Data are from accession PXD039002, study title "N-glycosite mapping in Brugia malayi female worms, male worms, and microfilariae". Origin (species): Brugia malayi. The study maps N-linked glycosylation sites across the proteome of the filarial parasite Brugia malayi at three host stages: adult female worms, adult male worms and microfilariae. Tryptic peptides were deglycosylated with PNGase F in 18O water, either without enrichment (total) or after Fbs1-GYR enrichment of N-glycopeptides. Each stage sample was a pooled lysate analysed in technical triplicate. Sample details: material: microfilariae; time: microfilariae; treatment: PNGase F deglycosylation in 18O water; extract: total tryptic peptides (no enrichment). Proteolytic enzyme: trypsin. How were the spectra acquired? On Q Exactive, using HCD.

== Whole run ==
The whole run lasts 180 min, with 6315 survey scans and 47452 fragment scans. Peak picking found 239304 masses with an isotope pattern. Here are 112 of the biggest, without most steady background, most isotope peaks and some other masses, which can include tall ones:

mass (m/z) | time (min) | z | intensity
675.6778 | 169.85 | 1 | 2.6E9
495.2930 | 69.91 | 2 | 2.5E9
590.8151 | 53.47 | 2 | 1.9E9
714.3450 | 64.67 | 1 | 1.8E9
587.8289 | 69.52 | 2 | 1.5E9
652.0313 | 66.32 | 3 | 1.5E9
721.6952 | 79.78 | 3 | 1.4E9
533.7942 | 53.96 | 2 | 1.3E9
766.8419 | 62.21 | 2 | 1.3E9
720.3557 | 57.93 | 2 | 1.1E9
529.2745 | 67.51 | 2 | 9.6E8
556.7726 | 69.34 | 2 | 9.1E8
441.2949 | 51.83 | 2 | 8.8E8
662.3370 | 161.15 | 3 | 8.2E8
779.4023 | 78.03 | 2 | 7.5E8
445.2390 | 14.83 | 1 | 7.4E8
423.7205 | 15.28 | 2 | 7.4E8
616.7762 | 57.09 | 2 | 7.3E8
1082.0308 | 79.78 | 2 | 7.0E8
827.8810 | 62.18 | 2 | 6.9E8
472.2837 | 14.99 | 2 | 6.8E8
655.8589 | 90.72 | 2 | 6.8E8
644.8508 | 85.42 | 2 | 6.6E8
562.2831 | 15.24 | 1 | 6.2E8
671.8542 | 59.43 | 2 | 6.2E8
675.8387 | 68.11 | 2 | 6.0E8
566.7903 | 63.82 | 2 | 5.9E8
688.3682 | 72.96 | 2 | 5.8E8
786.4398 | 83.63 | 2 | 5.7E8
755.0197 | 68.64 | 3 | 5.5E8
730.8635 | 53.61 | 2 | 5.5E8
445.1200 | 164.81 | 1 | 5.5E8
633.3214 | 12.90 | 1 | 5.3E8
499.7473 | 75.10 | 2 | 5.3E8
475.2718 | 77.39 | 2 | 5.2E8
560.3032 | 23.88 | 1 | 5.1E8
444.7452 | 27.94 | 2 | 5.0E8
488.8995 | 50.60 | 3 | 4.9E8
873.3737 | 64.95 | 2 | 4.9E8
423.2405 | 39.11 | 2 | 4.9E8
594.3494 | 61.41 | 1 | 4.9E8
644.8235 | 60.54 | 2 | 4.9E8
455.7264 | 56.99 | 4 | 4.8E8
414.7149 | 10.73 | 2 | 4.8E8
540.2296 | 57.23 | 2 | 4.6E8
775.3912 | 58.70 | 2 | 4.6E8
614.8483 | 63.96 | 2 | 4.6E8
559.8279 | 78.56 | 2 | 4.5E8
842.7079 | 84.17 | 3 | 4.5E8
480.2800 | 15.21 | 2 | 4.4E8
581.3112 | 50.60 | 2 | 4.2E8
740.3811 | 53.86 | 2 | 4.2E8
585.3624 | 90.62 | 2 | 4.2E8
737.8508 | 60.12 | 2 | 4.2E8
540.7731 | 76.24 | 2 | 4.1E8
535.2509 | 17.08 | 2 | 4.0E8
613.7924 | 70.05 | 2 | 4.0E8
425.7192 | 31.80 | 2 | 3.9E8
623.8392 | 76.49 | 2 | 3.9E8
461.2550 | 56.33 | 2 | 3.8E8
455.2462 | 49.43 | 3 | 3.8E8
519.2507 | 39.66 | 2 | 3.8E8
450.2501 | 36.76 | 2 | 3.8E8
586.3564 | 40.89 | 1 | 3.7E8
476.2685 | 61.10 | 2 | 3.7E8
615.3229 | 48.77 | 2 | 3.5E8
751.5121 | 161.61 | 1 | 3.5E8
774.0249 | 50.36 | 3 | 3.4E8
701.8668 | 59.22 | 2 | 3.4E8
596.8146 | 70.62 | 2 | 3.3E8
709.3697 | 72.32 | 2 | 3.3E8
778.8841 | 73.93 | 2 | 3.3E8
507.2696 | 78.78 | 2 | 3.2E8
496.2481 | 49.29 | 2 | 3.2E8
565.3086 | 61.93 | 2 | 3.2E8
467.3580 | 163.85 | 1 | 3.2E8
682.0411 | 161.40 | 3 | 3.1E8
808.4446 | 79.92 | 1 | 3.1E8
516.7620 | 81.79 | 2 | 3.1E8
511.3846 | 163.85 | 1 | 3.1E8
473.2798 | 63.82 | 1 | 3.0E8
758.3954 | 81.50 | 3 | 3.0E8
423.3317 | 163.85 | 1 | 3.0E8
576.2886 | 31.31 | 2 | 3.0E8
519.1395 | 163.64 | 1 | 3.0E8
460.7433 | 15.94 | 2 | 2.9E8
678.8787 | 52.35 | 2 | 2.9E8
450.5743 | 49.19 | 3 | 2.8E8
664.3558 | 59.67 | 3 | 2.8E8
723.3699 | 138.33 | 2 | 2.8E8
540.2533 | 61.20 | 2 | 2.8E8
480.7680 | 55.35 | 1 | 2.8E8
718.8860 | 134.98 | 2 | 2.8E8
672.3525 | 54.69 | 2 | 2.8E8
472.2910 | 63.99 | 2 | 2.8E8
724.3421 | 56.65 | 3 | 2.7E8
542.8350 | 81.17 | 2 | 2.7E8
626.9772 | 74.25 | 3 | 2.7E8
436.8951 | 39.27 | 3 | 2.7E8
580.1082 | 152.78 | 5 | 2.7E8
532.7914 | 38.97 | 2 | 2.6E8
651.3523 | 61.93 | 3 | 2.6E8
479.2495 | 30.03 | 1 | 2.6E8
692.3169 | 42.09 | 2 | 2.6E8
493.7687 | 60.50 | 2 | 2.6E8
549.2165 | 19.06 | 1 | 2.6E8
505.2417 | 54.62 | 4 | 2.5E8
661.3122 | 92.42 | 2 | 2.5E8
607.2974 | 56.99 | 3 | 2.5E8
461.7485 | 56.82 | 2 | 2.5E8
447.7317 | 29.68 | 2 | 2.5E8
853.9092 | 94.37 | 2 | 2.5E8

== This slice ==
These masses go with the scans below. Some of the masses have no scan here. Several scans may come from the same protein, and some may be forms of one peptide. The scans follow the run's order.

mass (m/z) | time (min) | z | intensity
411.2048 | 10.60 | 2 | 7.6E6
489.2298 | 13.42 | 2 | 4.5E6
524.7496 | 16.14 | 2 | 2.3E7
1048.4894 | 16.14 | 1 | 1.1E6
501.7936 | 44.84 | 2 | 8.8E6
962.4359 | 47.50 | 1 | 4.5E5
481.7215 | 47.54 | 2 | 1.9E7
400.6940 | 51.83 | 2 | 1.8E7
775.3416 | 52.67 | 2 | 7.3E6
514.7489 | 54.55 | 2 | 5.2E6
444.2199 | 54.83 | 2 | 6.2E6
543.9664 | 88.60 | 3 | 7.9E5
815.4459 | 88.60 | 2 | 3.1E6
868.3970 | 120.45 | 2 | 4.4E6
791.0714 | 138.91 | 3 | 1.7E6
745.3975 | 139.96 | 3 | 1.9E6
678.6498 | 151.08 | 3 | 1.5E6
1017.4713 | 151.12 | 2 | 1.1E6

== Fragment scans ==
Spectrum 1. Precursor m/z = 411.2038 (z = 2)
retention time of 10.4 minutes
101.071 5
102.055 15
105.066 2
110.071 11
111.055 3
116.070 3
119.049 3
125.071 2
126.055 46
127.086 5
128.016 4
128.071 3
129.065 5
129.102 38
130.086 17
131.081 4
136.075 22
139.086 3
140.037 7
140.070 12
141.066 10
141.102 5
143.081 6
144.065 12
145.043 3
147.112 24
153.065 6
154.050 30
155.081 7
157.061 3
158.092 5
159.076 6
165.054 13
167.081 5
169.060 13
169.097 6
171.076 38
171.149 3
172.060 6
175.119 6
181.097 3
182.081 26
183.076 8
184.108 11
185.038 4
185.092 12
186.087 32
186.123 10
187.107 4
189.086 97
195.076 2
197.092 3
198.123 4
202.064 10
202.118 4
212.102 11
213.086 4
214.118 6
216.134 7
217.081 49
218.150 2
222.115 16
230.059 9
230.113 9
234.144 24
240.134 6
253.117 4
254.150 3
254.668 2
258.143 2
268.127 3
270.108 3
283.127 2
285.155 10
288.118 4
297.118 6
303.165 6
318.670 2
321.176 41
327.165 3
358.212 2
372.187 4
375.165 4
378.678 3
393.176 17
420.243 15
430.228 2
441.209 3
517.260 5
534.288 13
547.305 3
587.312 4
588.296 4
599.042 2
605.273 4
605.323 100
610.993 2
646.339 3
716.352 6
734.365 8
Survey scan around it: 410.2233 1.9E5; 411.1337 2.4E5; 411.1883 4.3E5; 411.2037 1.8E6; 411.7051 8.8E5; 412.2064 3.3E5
Call: SEANVSSK
Probability: 0.99
What each peak is:
m/z 102.055: imm(E)
m/z 129.102: y1-H2O
m/z 130.086: y1-NH3
m/z 147.112: y1
m/z 189.086: a2
m/z 216.134: y2-H2O
m/z 217.081: b2
m/z 234.144: y2
m/z 270.108: b3-H2O
m/z 285.155: int ANV
m/z 288.118: b3
m/z 303.165: y6 2+
m/z 321.176: y3
m/z 372.187: int ANVS
m/z 420.243: y4
m/z 517.260: y5-NH3
m/z 534.288: y5
m/z 587.312: y6-H2O
m/z 588.296: y6-NH3
m/z 605.323: y6
m/z 716.352: y7-H2O
m/z 734.365: y7

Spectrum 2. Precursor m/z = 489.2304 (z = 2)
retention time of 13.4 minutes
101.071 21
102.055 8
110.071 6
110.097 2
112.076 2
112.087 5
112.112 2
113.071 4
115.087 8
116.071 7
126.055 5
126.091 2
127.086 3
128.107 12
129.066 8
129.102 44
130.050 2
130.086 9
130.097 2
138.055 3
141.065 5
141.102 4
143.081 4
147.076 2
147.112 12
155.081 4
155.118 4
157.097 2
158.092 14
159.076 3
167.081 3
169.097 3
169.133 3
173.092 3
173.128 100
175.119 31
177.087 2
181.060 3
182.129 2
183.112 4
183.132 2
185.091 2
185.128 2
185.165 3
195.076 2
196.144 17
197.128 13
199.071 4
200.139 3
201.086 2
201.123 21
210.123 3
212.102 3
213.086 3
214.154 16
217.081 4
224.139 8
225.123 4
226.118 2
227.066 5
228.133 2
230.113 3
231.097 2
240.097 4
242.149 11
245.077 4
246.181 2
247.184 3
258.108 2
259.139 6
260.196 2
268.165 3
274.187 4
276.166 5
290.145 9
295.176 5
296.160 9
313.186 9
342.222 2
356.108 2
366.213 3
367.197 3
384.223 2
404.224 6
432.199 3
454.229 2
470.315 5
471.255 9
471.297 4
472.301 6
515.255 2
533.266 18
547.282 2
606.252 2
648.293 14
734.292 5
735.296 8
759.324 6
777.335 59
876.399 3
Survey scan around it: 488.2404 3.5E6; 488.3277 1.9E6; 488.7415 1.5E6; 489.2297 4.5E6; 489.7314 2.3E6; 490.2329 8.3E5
Call: TVEDEQTR
Probability: 0.99
What each peak is:
m/z 101.071: imm(Q)
m/z 102.055: imm(E)
m/z 112.087: imm(R-NH3)
m/z 158.092: y1-NH3
m/z 173.128: a2
m/z 175.119: y1
m/z 183.112: b2-H2O
m/z 201.123: b2
m/z 259.139: y2-NH3
m/z 276.166: y2
m/z 404.224: y3
m/z 515.255: y4-H2O
m/z 533.266: y4
m/z 648.293: y5
m/z 759.324: y6-H2O
m/z 777.335: y6
m/z 876.399: y7

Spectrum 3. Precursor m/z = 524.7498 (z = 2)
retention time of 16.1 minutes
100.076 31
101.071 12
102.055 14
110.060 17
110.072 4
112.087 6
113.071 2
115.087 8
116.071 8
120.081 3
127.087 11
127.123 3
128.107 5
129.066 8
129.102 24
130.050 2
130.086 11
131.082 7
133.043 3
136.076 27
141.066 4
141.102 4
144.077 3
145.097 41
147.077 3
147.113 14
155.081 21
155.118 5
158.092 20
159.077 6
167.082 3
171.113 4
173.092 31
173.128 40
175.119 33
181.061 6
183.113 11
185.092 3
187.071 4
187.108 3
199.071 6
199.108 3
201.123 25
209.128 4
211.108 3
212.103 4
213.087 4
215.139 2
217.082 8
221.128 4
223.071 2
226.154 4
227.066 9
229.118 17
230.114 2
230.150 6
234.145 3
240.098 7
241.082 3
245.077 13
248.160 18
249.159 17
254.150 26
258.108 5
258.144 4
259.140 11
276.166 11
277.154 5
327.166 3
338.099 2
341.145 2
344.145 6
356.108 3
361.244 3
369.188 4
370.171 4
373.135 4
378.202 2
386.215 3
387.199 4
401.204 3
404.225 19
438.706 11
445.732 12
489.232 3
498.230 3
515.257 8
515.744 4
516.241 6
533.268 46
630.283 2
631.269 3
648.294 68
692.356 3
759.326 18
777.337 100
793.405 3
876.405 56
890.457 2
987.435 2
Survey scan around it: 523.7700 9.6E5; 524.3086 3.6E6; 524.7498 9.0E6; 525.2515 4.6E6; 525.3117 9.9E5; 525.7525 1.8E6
Relative to scan 2, this peptide measures about 71.04 Da heavier. The peaks in common include scan 2's y1, y2, y3, y4, y5, y6 and y7.
Call: ATVEDEQTR
Probability: 0.99
What each peak is:
m/z 101.071: imm(Q)
m/z 102.055: imm(E)
m/z 112.087: imm(R-NH3)
m/z 145.097: a2
m/z 155.081: b2-H2O
m/z 158.092: y1-NH3
m/z 173.092: b2
m/z 173.128: int TV-CO
m/z 175.119: y1
m/z 183.113: int TV-H2O
m/z 201.123: int TV
m/z 211.108: int VE-H2O
m/z 212.103: int QT-H2O
m/z 217.082: int ED-CO
m/z 227.066: int ED-H2O
m/z 229.118: int VE
m/z 230.114: int QT
m/z 240.098: int EQ-H2O
m/z 245.077: int ED
m/z 254.150: b3-H2O
m/z 258.108: int EQ
m/z 259.140: y2-NH3
m/z 276.166: y2
m/z 344.145: int VED
m/z 373.135: int DEQ
m/z 386.215: y3-H2O
m/z 387.199: y3-NH3
m/z 401.204: b4
m/z 404.225: y3
m/z 438.706: y7 2+
m/z 489.232: y8 2+
m/z 515.257: y4-H2O
m/z 515.744: precursor-H2O 2+
m/z 516.241: precursor-NH3 2+
m/z 533.268: y4
m/z 630.283: y5-H2O
m/z 631.269: y5-NH3
m/z 648.294: y5
m/z 759.326: y6-H2O
m/z 777.337: y6
m/z 876.405: y7

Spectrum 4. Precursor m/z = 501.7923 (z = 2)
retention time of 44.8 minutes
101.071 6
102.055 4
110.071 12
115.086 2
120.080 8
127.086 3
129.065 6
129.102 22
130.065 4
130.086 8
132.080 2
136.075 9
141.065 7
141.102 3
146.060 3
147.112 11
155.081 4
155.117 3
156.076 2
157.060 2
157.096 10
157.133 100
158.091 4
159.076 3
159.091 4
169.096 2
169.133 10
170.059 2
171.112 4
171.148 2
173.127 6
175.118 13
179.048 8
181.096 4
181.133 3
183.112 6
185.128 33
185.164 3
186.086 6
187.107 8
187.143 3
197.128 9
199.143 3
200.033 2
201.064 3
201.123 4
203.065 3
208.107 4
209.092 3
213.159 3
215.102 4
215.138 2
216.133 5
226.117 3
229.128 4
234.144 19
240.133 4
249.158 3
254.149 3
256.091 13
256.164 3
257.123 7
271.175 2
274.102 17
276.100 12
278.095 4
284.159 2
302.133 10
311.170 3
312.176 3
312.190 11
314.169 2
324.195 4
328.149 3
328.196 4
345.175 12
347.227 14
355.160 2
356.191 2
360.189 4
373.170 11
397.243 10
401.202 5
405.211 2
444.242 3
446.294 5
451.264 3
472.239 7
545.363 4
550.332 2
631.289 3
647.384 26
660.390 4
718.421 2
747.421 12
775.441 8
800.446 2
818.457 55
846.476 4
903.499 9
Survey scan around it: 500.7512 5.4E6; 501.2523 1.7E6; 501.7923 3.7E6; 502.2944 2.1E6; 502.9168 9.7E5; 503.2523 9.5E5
Call: AIASDVVLSK
Probability: 0.90
What each peak is:
m/z 129.102: y1-H2O
m/z 130.086: y1-NH3
m/z 147.112: y1
m/z 157.133: a2
m/z 185.128: b2
m/z 216.133: y2-H2O
m/z 234.144: y2
m/z 256.091: int ASD-H2O
m/z 256.164: b3
m/z 274.102: int ASD
m/z 302.133: int SDV
m/z 314.169: int DVV
m/z 347.227: y3
m/z 373.170: int ASDV
m/z 401.202: int SDVV
m/z 446.294: y4
m/z 545.363: y5
m/z 660.390: y6
m/z 747.421: y7
m/z 800.446: y8-H2O
m/z 818.457: y8

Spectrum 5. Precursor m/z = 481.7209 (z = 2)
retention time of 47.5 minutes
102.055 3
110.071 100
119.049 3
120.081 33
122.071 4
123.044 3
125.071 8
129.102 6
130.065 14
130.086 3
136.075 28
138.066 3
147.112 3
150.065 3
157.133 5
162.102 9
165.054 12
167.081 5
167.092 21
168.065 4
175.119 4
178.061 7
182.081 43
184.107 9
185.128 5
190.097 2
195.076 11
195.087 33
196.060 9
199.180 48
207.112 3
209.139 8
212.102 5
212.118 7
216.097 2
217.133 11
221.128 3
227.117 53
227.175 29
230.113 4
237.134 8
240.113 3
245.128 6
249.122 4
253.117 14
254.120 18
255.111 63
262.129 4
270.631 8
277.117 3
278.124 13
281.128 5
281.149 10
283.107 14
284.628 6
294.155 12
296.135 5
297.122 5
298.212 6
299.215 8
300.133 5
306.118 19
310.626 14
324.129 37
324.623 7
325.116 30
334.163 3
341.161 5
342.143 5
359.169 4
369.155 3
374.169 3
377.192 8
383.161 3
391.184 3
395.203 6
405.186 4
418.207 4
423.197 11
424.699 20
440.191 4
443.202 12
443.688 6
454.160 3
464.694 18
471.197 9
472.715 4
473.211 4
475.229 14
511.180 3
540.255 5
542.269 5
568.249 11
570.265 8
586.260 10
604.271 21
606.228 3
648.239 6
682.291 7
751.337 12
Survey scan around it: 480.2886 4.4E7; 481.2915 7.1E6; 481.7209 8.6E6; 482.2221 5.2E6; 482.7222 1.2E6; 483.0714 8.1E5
Call: NPFEGHVY
Probability: 0.99
What each peak is:
m/z 102.055: imm(E)
m/z 110.071: imm(H)
m/z 120.081: imm(F)
m/z 136.075: imm(Y)
m/z 182.081: y1
m/z 184.107: a2
m/z 195.076: b2-NH3
m/z 212.102: b2
m/z 281.149: y2
m/z 294.155: int GHV
m/z 306.118: int EGH-H2O
m/z 324.129: int EGH
m/z 341.161: b3-H2O
m/z 342.143: b3-NH3
m/z 359.169: b3
m/z 374.169: int PFE
m/z 391.184: b7 2+
m/z 418.207: y3
m/z 423.197: int EGHV
m/z 424.699: y7 2+
m/z 471.197: int FEGH
m/z 472.715: precursor-H2O 2+
m/z 473.211: precursor-NH3 2+
m/z 475.229: y4
m/z 568.249: int PFEGH
m/z 586.260: y5-H2O
m/z 604.271: y5
m/z 682.291: b6
m/z 751.337: y6

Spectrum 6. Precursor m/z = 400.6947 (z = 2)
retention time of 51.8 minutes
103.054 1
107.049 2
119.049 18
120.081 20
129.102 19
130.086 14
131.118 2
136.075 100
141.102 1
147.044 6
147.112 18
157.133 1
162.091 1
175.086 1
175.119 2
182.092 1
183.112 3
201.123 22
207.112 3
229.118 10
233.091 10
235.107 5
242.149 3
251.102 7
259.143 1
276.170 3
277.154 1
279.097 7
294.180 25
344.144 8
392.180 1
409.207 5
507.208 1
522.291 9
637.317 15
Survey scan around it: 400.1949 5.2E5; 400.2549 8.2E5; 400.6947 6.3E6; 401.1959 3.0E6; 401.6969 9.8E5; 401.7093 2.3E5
Call: unassigned

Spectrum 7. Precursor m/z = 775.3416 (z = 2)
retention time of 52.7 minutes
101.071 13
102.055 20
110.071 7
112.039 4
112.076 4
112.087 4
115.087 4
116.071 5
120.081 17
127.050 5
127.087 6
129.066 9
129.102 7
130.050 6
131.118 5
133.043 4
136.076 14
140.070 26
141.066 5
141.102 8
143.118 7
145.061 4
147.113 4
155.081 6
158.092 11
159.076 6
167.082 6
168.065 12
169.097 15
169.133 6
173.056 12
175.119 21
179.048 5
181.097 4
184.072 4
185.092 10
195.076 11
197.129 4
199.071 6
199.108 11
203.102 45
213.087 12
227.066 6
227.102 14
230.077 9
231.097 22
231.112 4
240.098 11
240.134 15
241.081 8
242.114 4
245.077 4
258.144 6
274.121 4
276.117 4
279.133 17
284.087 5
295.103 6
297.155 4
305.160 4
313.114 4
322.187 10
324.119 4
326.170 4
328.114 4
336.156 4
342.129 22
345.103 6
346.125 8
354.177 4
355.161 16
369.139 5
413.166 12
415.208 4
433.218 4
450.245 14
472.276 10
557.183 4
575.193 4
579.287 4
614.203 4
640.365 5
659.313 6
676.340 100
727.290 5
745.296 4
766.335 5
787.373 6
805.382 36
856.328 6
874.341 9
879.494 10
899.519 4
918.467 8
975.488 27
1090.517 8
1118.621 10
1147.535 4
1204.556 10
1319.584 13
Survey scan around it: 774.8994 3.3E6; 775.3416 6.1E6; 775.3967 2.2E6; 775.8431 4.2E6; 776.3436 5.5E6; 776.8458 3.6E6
Call: TEDGGDGLEPEQFR
Probability: 0.99
What each peak is:
m/z 101.071: imm(Q)
m/z 102.055: imm(E)
m/z 112.087: imm(R-NH3)
m/z 120.081: imm(F)
m/z 145.061: int DG-CO
m/z 158.092: y1-NH3
m/z 173.056: int DG
m/z 175.119: y1
m/z 199.108: int EP-CO
m/z 203.102: a2
m/z 213.087: b2-H2O
m/z 227.066: int ED-H2O
m/z 227.102: int EP
m/z 230.077: int DGG
m/z 231.097: b2
m/z 245.077: int ED
m/z 305.160: y2-NH3
m/z 322.187: y2
m/z 328.114: b3-H2O
m/z 345.103: int DGGD
m/z 346.125: b3
m/z 355.161: int PEQ
m/z 433.218: y3-NH3
m/z 450.245: y3
m/z 557.183: b6-H2O
m/z 575.193: b6
m/z 579.287: y4
m/z 614.203: b7-H2O
m/z 659.313: y5-NH3
m/z 676.340: y5
m/z 727.290: b8-H2O
m/z 745.296: b8
m/z 766.335: precursor-H2O 2+
m/z 787.373: y6-H2O
m/z 805.382: y6
m/z 856.328: b9-H2O
m/z 874.341: b9
m/z 918.467: y7
m/z 975.488: y8
m/z 1090.517: y9
m/z 1147.535: y10
m/z 1204.556: y11
m/z 1319.584: y12

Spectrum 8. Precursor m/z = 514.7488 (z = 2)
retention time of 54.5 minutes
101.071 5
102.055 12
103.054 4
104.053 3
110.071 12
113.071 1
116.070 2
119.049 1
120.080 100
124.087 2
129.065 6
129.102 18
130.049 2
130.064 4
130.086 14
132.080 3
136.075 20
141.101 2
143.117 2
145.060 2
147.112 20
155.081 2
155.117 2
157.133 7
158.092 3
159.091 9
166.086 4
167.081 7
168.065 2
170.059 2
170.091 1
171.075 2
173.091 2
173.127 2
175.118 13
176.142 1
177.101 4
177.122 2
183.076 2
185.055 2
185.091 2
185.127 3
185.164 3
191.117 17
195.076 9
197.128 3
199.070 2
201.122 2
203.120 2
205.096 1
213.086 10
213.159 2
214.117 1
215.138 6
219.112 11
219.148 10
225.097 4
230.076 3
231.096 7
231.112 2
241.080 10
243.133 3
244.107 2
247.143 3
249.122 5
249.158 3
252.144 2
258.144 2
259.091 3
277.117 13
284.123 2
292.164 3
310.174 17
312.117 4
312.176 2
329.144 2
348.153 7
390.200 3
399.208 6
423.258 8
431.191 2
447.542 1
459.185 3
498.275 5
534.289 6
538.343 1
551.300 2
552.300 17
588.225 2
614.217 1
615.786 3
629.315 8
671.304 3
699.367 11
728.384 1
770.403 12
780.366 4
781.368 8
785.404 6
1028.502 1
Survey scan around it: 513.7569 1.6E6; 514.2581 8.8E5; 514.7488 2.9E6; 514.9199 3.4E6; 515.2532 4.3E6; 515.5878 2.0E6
Call: EEAFELYK
Probability: 0.99
What each peak is:
m/z 102.055: a1
m/z 120.080: imm(F)
m/z 129.102: y1-H2O
m/z 130.086: y1-NH3
m/z 136.075: imm(Y)
m/z 147.112: y1
m/z 191.117: int AF-CO
m/z 215.138: int EL-CO
m/z 219.112: int AF
m/z 231.096: a2
m/z 241.080: b2-H2O
m/z 243.133: int EL
m/z 249.122: int FE-CO
m/z 259.091: b2
m/z 277.117: int FE
m/z 292.164: y2-H2O
m/z 310.174: y2
m/z 312.117: b3-H2O
m/z 348.153: int EAF
m/z 390.200: int FEL
m/z 423.258: y3
m/z 459.185: b4-H2O
m/z 534.289: y4-H2O
m/z 552.300: y4
m/z 588.225: b5-H2O
m/z 699.367: y5
m/z 770.403: y6

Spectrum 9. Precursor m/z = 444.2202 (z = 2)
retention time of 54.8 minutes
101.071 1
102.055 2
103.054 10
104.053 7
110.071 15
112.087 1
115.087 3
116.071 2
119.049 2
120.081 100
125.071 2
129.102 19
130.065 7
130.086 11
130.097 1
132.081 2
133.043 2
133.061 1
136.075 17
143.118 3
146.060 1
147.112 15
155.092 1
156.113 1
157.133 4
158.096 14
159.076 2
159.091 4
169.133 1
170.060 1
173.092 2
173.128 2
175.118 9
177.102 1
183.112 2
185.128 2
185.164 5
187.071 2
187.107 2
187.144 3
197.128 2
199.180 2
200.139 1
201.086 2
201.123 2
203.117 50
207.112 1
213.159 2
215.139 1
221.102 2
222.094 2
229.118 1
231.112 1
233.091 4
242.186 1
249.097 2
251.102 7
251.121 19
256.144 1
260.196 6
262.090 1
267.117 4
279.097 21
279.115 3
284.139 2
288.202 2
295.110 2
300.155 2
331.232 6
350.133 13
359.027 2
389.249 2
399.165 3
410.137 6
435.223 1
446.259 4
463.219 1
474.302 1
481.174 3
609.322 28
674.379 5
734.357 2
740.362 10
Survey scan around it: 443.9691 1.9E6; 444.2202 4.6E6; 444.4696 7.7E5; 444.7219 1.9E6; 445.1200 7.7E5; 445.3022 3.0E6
Call: FMYDALK
Probability: 0.99
What each peak is:
m/z 104.053: imm(M)
m/z 120.081: imm(F)
m/z 129.102: y1-H2O
m/z 130.086: y1-NH3
m/z 136.075: imm(Y)
m/z 147.112: y1
m/z 157.133: int AL-CO
m/z 159.076: int DA-CO
m/z 185.128: int AL
m/z 187.071: int DA
m/z 242.186: y2-H2O
m/z 251.102: int YD-CO
m/z 251.121: a2
m/z 260.196: y2
m/z 267.117: int MY-CO
m/z 279.097: int YD
m/z 279.115: b2
m/z 295.110: int MY
m/z 300.155: int DAL
m/z 331.232: y3
m/z 350.133: int YDA
m/z 410.137: int MYD
m/z 446.259: y4
m/z 463.219: int YDAL
m/z 481.174: int MYDA
m/z 609.322: y5
m/z 740.362: y6

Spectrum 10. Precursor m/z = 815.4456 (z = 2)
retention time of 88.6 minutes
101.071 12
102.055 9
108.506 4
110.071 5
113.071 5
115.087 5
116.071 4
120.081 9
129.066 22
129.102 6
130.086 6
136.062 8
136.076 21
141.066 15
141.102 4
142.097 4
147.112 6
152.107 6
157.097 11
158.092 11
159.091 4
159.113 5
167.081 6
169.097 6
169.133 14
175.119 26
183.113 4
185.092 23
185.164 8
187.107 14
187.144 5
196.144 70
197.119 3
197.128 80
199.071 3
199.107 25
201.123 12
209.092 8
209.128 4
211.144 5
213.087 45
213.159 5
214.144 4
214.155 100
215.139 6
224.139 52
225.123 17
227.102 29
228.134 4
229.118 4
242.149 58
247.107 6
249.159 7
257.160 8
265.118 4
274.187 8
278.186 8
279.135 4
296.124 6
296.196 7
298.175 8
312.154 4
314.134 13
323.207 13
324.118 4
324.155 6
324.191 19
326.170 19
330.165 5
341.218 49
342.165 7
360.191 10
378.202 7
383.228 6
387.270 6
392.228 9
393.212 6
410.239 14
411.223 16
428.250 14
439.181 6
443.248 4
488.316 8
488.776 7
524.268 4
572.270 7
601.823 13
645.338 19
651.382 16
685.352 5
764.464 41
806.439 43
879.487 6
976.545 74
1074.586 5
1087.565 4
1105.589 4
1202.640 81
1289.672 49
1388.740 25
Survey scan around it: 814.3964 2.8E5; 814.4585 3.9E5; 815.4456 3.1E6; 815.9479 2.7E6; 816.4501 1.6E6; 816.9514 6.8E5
Call: QLVSPEPDIYTIVR
Probability: 0.99
What each peak is:
m/z 101.071: a1
m/z 102.055: imm(E)
m/z 136.076: imm(Y)
m/z 157.097: int SP-CO
m/z 158.092: y1-NH3
m/z 159.113: int VS-CO
m/z 167.081: int SP-H2O
m/z 169.097: int VS-H2O
m/z 175.119: y1
m/z 185.092: int SP
m/z 185.164: int LV-CO
m/z 187.107: int VS
m/z 187.144: int TI-CO
m/z 197.128: int TI-H2O
m/z 199.107: int PE-CO
m/z 201.123: int DI-CO
m/z 209.092: int PE-H2O
m/z 213.087: int PD
m/z 213.159: int LV
m/z 214.155: a2
m/z 215.139: int TI
m/z 224.139: b2-H2O
m/z 225.123: b2-NH3
m/z 227.102: int PE
m/z 229.118: int DI
m/z 242.149: b2
m/z 247.107: int YT-H2O
m/z 257.160: y2-NH3
m/z 265.118: int YT
m/z 274.187: y2
m/z 296.124: int SPE-H2O
m/z 314.134: int SPE
m/z 323.207: b3-H2O
m/z 324.155: int PEP
m/z 324.191: b3-NH3
m/z 326.170: int PDI
m/z 341.218: b3
m/z 360.191: int IYT-H2O
m/z 378.202: int IYT
m/z 387.270: y3
m/z 410.239: b4-H2O
m/z 411.223: b4-NH3
m/z 428.250: b4
m/z 439.181: int PEPD
m/z 488.316: y4
m/z 488.776: y8 2+
m/z 601.823: y10 2+
m/z 645.338: y11 2+
m/z 651.382: y5
m/z 764.464: y6
m/z 806.439: precursor-H2O 2+
m/z 879.487: y7
m/z 976.545: y8
m/z 1105.589: y9
m/z 1202.640: y10
m/z 1289.672: y11
m/z 1388.740: y12

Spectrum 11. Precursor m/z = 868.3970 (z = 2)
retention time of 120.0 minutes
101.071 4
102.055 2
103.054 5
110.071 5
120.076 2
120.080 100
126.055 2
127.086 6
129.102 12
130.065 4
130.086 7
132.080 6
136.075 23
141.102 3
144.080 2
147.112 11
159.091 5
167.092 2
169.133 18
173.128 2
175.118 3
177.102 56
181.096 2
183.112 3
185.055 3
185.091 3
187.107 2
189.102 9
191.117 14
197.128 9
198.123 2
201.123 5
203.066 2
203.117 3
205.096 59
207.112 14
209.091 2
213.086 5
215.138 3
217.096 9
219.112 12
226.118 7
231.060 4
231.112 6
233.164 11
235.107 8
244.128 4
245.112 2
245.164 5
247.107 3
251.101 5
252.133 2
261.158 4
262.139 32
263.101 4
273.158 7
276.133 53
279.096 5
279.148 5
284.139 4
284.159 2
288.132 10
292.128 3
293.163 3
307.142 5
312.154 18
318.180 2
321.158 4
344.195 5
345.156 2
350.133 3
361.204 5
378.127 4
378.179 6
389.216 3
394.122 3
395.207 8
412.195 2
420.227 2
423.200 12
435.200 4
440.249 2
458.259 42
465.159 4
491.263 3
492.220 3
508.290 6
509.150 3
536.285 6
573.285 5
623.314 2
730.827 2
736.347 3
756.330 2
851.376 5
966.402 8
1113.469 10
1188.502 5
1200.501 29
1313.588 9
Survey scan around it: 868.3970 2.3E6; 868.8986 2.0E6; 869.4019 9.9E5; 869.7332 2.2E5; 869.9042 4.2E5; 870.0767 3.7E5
Call: GFAFISFDDYDPVDK
Probability: 0.99
What each peak is:
m/z 120.080: imm(F)
m/z 129.102: y1-H2O
m/z 130.086: y1-NH3
m/z 136.075: imm(Y)
m/z 147.112: y1
m/z 169.133: int PV-CO
m/z 173.128: int IS-CO
m/z 177.102: a2
m/z 183.112: int IS-H2O
m/z 185.091: int DP-CO
m/z 191.117: int FA-CO
m/z 197.128: int PV
m/z 201.123: int IS
m/z 203.066: int DD-CO
m/z 205.096: b2
m/z 207.112: int SF-CO
m/z 213.086: int DP
m/z 217.096: int SF-H2O
m/z 219.112: int FA
m/z 231.060: int DD
m/z 233.164: int FI-CO
m/z 235.107: int SF
m/z 244.128: y2-H2O
m/z 245.112: y2-NH3
m/z 251.101: int DY-CO
m/z 261.158: int FI
m/z 262.139: y2
m/z 263.101: int FD
m/z 276.133: b3
m/z 279.096: int DY
m/z 312.154: int DPV
m/z 350.133: int SFD
m/z 361.204: y3
m/z 378.127: int FDD
m/z 394.122: int DDY
m/z 395.207: a4
m/z 423.200: b4
m/z 440.249: y4-H2O
m/z 458.259: y4
m/z 465.159: int SFDD
m/z 508.290: a5
m/z 509.150: int DDYD
m/z 536.285: b5
m/z 573.285: y5
m/z 623.314: b6
m/z 730.827: y12 2+
m/z 736.347: y6
m/z 851.376: y7
m/z 966.402: y8
m/z 1113.469: y9
m/z 1200.501: y10
m/z 1313.588: y11

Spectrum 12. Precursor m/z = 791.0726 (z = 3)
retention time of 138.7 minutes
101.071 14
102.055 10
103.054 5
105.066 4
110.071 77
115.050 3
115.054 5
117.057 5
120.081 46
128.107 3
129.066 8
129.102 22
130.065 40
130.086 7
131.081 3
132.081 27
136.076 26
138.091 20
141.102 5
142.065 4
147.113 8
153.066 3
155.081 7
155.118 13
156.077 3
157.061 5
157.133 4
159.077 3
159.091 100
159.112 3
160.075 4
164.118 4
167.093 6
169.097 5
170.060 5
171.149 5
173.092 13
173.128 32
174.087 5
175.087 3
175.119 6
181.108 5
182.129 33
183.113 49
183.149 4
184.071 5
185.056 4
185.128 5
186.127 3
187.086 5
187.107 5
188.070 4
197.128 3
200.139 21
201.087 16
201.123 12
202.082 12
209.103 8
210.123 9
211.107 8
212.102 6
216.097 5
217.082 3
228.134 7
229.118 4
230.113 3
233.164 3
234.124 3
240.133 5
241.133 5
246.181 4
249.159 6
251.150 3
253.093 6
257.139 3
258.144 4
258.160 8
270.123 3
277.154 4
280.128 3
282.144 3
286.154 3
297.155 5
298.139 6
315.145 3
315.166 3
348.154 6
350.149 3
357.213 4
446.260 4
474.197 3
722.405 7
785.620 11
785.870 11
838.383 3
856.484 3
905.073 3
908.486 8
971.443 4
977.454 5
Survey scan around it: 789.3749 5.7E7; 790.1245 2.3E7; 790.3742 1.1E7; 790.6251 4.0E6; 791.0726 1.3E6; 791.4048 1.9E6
Call: AEFIKPNFDSSNLWYLAEVK
Probability: 0.60
What each peak is:
m/z 102.055: imm(E)
m/z 120.081: imm(F)
m/z 129.102: y1-H2O
m/z 130.086: y1-NH3
m/z 136.076: imm(Y)
m/z 147.113: y1
m/z 159.091: imm(W)
m/z 173.092: a2
m/z 201.087: b2
m/z 246.181: y2
m/z 297.155: int SNL-H2O
m/z 315.166: int SNL
m/z 348.154: b3
m/z 357.213: y3-H2O
m/z 446.260: y4
m/z 474.197: int PNFD
m/z 722.405: y6
m/z 908.486: y7

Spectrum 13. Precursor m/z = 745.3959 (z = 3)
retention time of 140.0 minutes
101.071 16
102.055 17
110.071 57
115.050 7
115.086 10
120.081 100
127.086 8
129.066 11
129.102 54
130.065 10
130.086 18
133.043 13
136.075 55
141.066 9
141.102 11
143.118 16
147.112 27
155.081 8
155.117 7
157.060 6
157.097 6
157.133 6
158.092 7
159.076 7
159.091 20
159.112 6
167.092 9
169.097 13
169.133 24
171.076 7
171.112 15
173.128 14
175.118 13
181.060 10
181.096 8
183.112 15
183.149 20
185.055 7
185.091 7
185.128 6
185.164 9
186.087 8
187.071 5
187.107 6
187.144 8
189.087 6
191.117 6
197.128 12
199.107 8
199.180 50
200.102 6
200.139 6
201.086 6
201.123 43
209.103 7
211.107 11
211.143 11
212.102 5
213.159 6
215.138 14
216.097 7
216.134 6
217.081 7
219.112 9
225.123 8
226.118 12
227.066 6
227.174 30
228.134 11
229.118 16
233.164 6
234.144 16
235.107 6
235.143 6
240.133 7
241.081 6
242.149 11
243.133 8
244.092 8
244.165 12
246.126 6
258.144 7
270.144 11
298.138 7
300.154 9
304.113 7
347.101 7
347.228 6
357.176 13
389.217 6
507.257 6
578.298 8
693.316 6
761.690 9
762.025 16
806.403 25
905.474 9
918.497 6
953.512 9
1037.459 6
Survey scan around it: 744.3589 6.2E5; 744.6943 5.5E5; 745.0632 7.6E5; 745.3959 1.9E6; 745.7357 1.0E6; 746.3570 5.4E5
Call: LLVTSDLSSVANQVLDAC(cam)LSK with an M+1 precursor
Probability: 0.85
What each peak is:
m/z 101.071: imm(Q)
m/z 129.102: y1-H2O
m/z 130.086: y1-NH3
m/z 133.043: imm(C(cam))
m/z 147.112: y1
m/z 199.180: a2
m/z 216.134: y2-H2O
m/z 227.174: b2
m/z 234.144: y2
m/z 347.228: y3
m/z 507.257: y4
m/z 578.298: y5
m/z 693.316: y6
m/z 806.403: y7
m/z 905.474: y8

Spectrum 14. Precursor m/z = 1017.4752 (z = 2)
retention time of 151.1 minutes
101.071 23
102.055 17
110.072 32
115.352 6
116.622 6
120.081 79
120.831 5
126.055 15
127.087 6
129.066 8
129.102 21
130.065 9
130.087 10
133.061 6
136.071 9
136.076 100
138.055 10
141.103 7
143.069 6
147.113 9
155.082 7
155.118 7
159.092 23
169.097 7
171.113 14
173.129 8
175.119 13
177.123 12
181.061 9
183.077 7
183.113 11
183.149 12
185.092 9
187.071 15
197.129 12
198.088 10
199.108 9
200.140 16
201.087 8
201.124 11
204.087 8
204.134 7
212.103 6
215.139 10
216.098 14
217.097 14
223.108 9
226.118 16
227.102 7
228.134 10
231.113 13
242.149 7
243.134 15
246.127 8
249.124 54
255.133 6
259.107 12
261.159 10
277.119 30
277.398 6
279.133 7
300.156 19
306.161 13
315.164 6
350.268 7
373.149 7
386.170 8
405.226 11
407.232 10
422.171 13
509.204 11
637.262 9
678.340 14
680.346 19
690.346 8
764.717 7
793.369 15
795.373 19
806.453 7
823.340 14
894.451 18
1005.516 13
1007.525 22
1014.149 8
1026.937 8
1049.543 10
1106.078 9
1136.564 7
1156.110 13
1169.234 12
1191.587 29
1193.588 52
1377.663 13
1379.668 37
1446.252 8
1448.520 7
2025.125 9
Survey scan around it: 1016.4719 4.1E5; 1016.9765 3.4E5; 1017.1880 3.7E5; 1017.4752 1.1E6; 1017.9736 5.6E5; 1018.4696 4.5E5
Call: EFYSQWGELVDC(cam)IVMR with an M+2 precursor
Probability: 0.99
What each peak is:
m/z 101.071: imm(Q)
m/z 102.055: a1
m/z 120.081: imm(F)
m/z 136.076: imm(Y)
m/z 159.092: imm(W)
m/z 175.119: y1
m/z 249.124: a2
m/z 259.107: b2-H2O
m/z 277.119: b2
m/z 300.156: int GEL
m/z 306.161: y2
m/z 373.149: int WGE
m/z 405.226: y3
m/z 422.171: b3-H2O
m/z 509.204: b4-H2O
m/z 637.262: b5-H2O
m/z 678.340: y5
m/z 793.369: y6
m/z 823.340: b6-H2O
m/z 1005.516: y8
m/z 1191.587: y10
m/z 1377.663: y11

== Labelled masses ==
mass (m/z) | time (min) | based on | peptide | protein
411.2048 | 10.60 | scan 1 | SEANVSSK | Bm9909, isoform c (A0A1I9G293)
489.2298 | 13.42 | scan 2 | TVEDEQTR | Secreted protein (A8P0A7)
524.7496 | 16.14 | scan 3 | ATVEDEQTR | Secreted protein (A8P0A7)
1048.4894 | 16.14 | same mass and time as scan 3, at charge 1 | ATVEDEQTR | Secreted protein (A8P0A7)
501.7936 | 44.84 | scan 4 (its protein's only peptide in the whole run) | AIASDVVLSK | bma-vha-4 (rests on one peptide)
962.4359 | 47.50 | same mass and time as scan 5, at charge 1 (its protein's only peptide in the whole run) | NPFEGHVY | Bm2821 (A0A0H5S484) (rests on one peptide)
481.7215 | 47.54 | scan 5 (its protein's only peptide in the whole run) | NPFEGHVY | Bm2821 (A0A0H5S484) (rests on one peptide)
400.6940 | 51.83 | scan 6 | no label | -
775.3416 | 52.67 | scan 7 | TEDGGDGLEPEQFR | Bm9909, isoform c (A0A1I9G293)
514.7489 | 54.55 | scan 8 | EEAFELYK | Regulator of microtubule dynamics protein 1 (A0A8L7SS49)
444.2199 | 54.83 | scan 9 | FMYDALK | Regulator of microtubule dynamics protein 1 (A0A8L7SS49)
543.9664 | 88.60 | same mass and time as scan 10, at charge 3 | QLVSPEPDIYTIVR | bma-ppm-1.a
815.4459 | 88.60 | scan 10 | QLVSPEPDIYTIVR | bma-ppm-1.a
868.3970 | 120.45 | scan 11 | GFAFISFDDYDPVDK | Bm9909, isoform c (A0A1I9G293)
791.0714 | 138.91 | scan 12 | AEFIKPNFDSSNLWYLAEVK (uncertain) | Regulator of microtubule dynamics protein 1 (A0A8L7SS49), if the peptide is right
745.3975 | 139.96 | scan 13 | LLVTSDLSSVANQVLDAC(cam)LSK with an M+1 precursor | bma-ppm-1.a
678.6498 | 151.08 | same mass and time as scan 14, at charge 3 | EFYSQWGELVDC(cam)IVMR with an M+2 precursor | Bm9909, isoform c (A0A1I9G293)
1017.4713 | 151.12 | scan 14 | EFYSQWGELVDC(cam)IVMR with an M+2 precursor | Bm9909, isoform c (A0A1I9G293)

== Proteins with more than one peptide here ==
- Scans 1, 7, 11 and 14: 4 peptides of Bm9909, isoform c (Bm9909, A0A1I9G293). These scans cover residues 4-17, 35-50, 101-108 and 150-164 of its 327 residues.
- Scans 2 and 3: 2 peptides of Secreted protein (Bm1_13345, A8P0A7). These scans cover residues 86-94 of its 130 residues.
- Scans 8 and 9: 2 peptides of Regulator of microtubule dynamics protein 1 (A0A8L7SS49). These scans cover residues 134-140 and 271-278 of its 312 residues. Scan 12 may belong here too.
- Scans 10 and 13: 2 peptides of BMA-PPM-1 (bma-ppm-1.a, A0A1U7F423). These scans cover residues 225-238 and 270-290 of its 395 residues.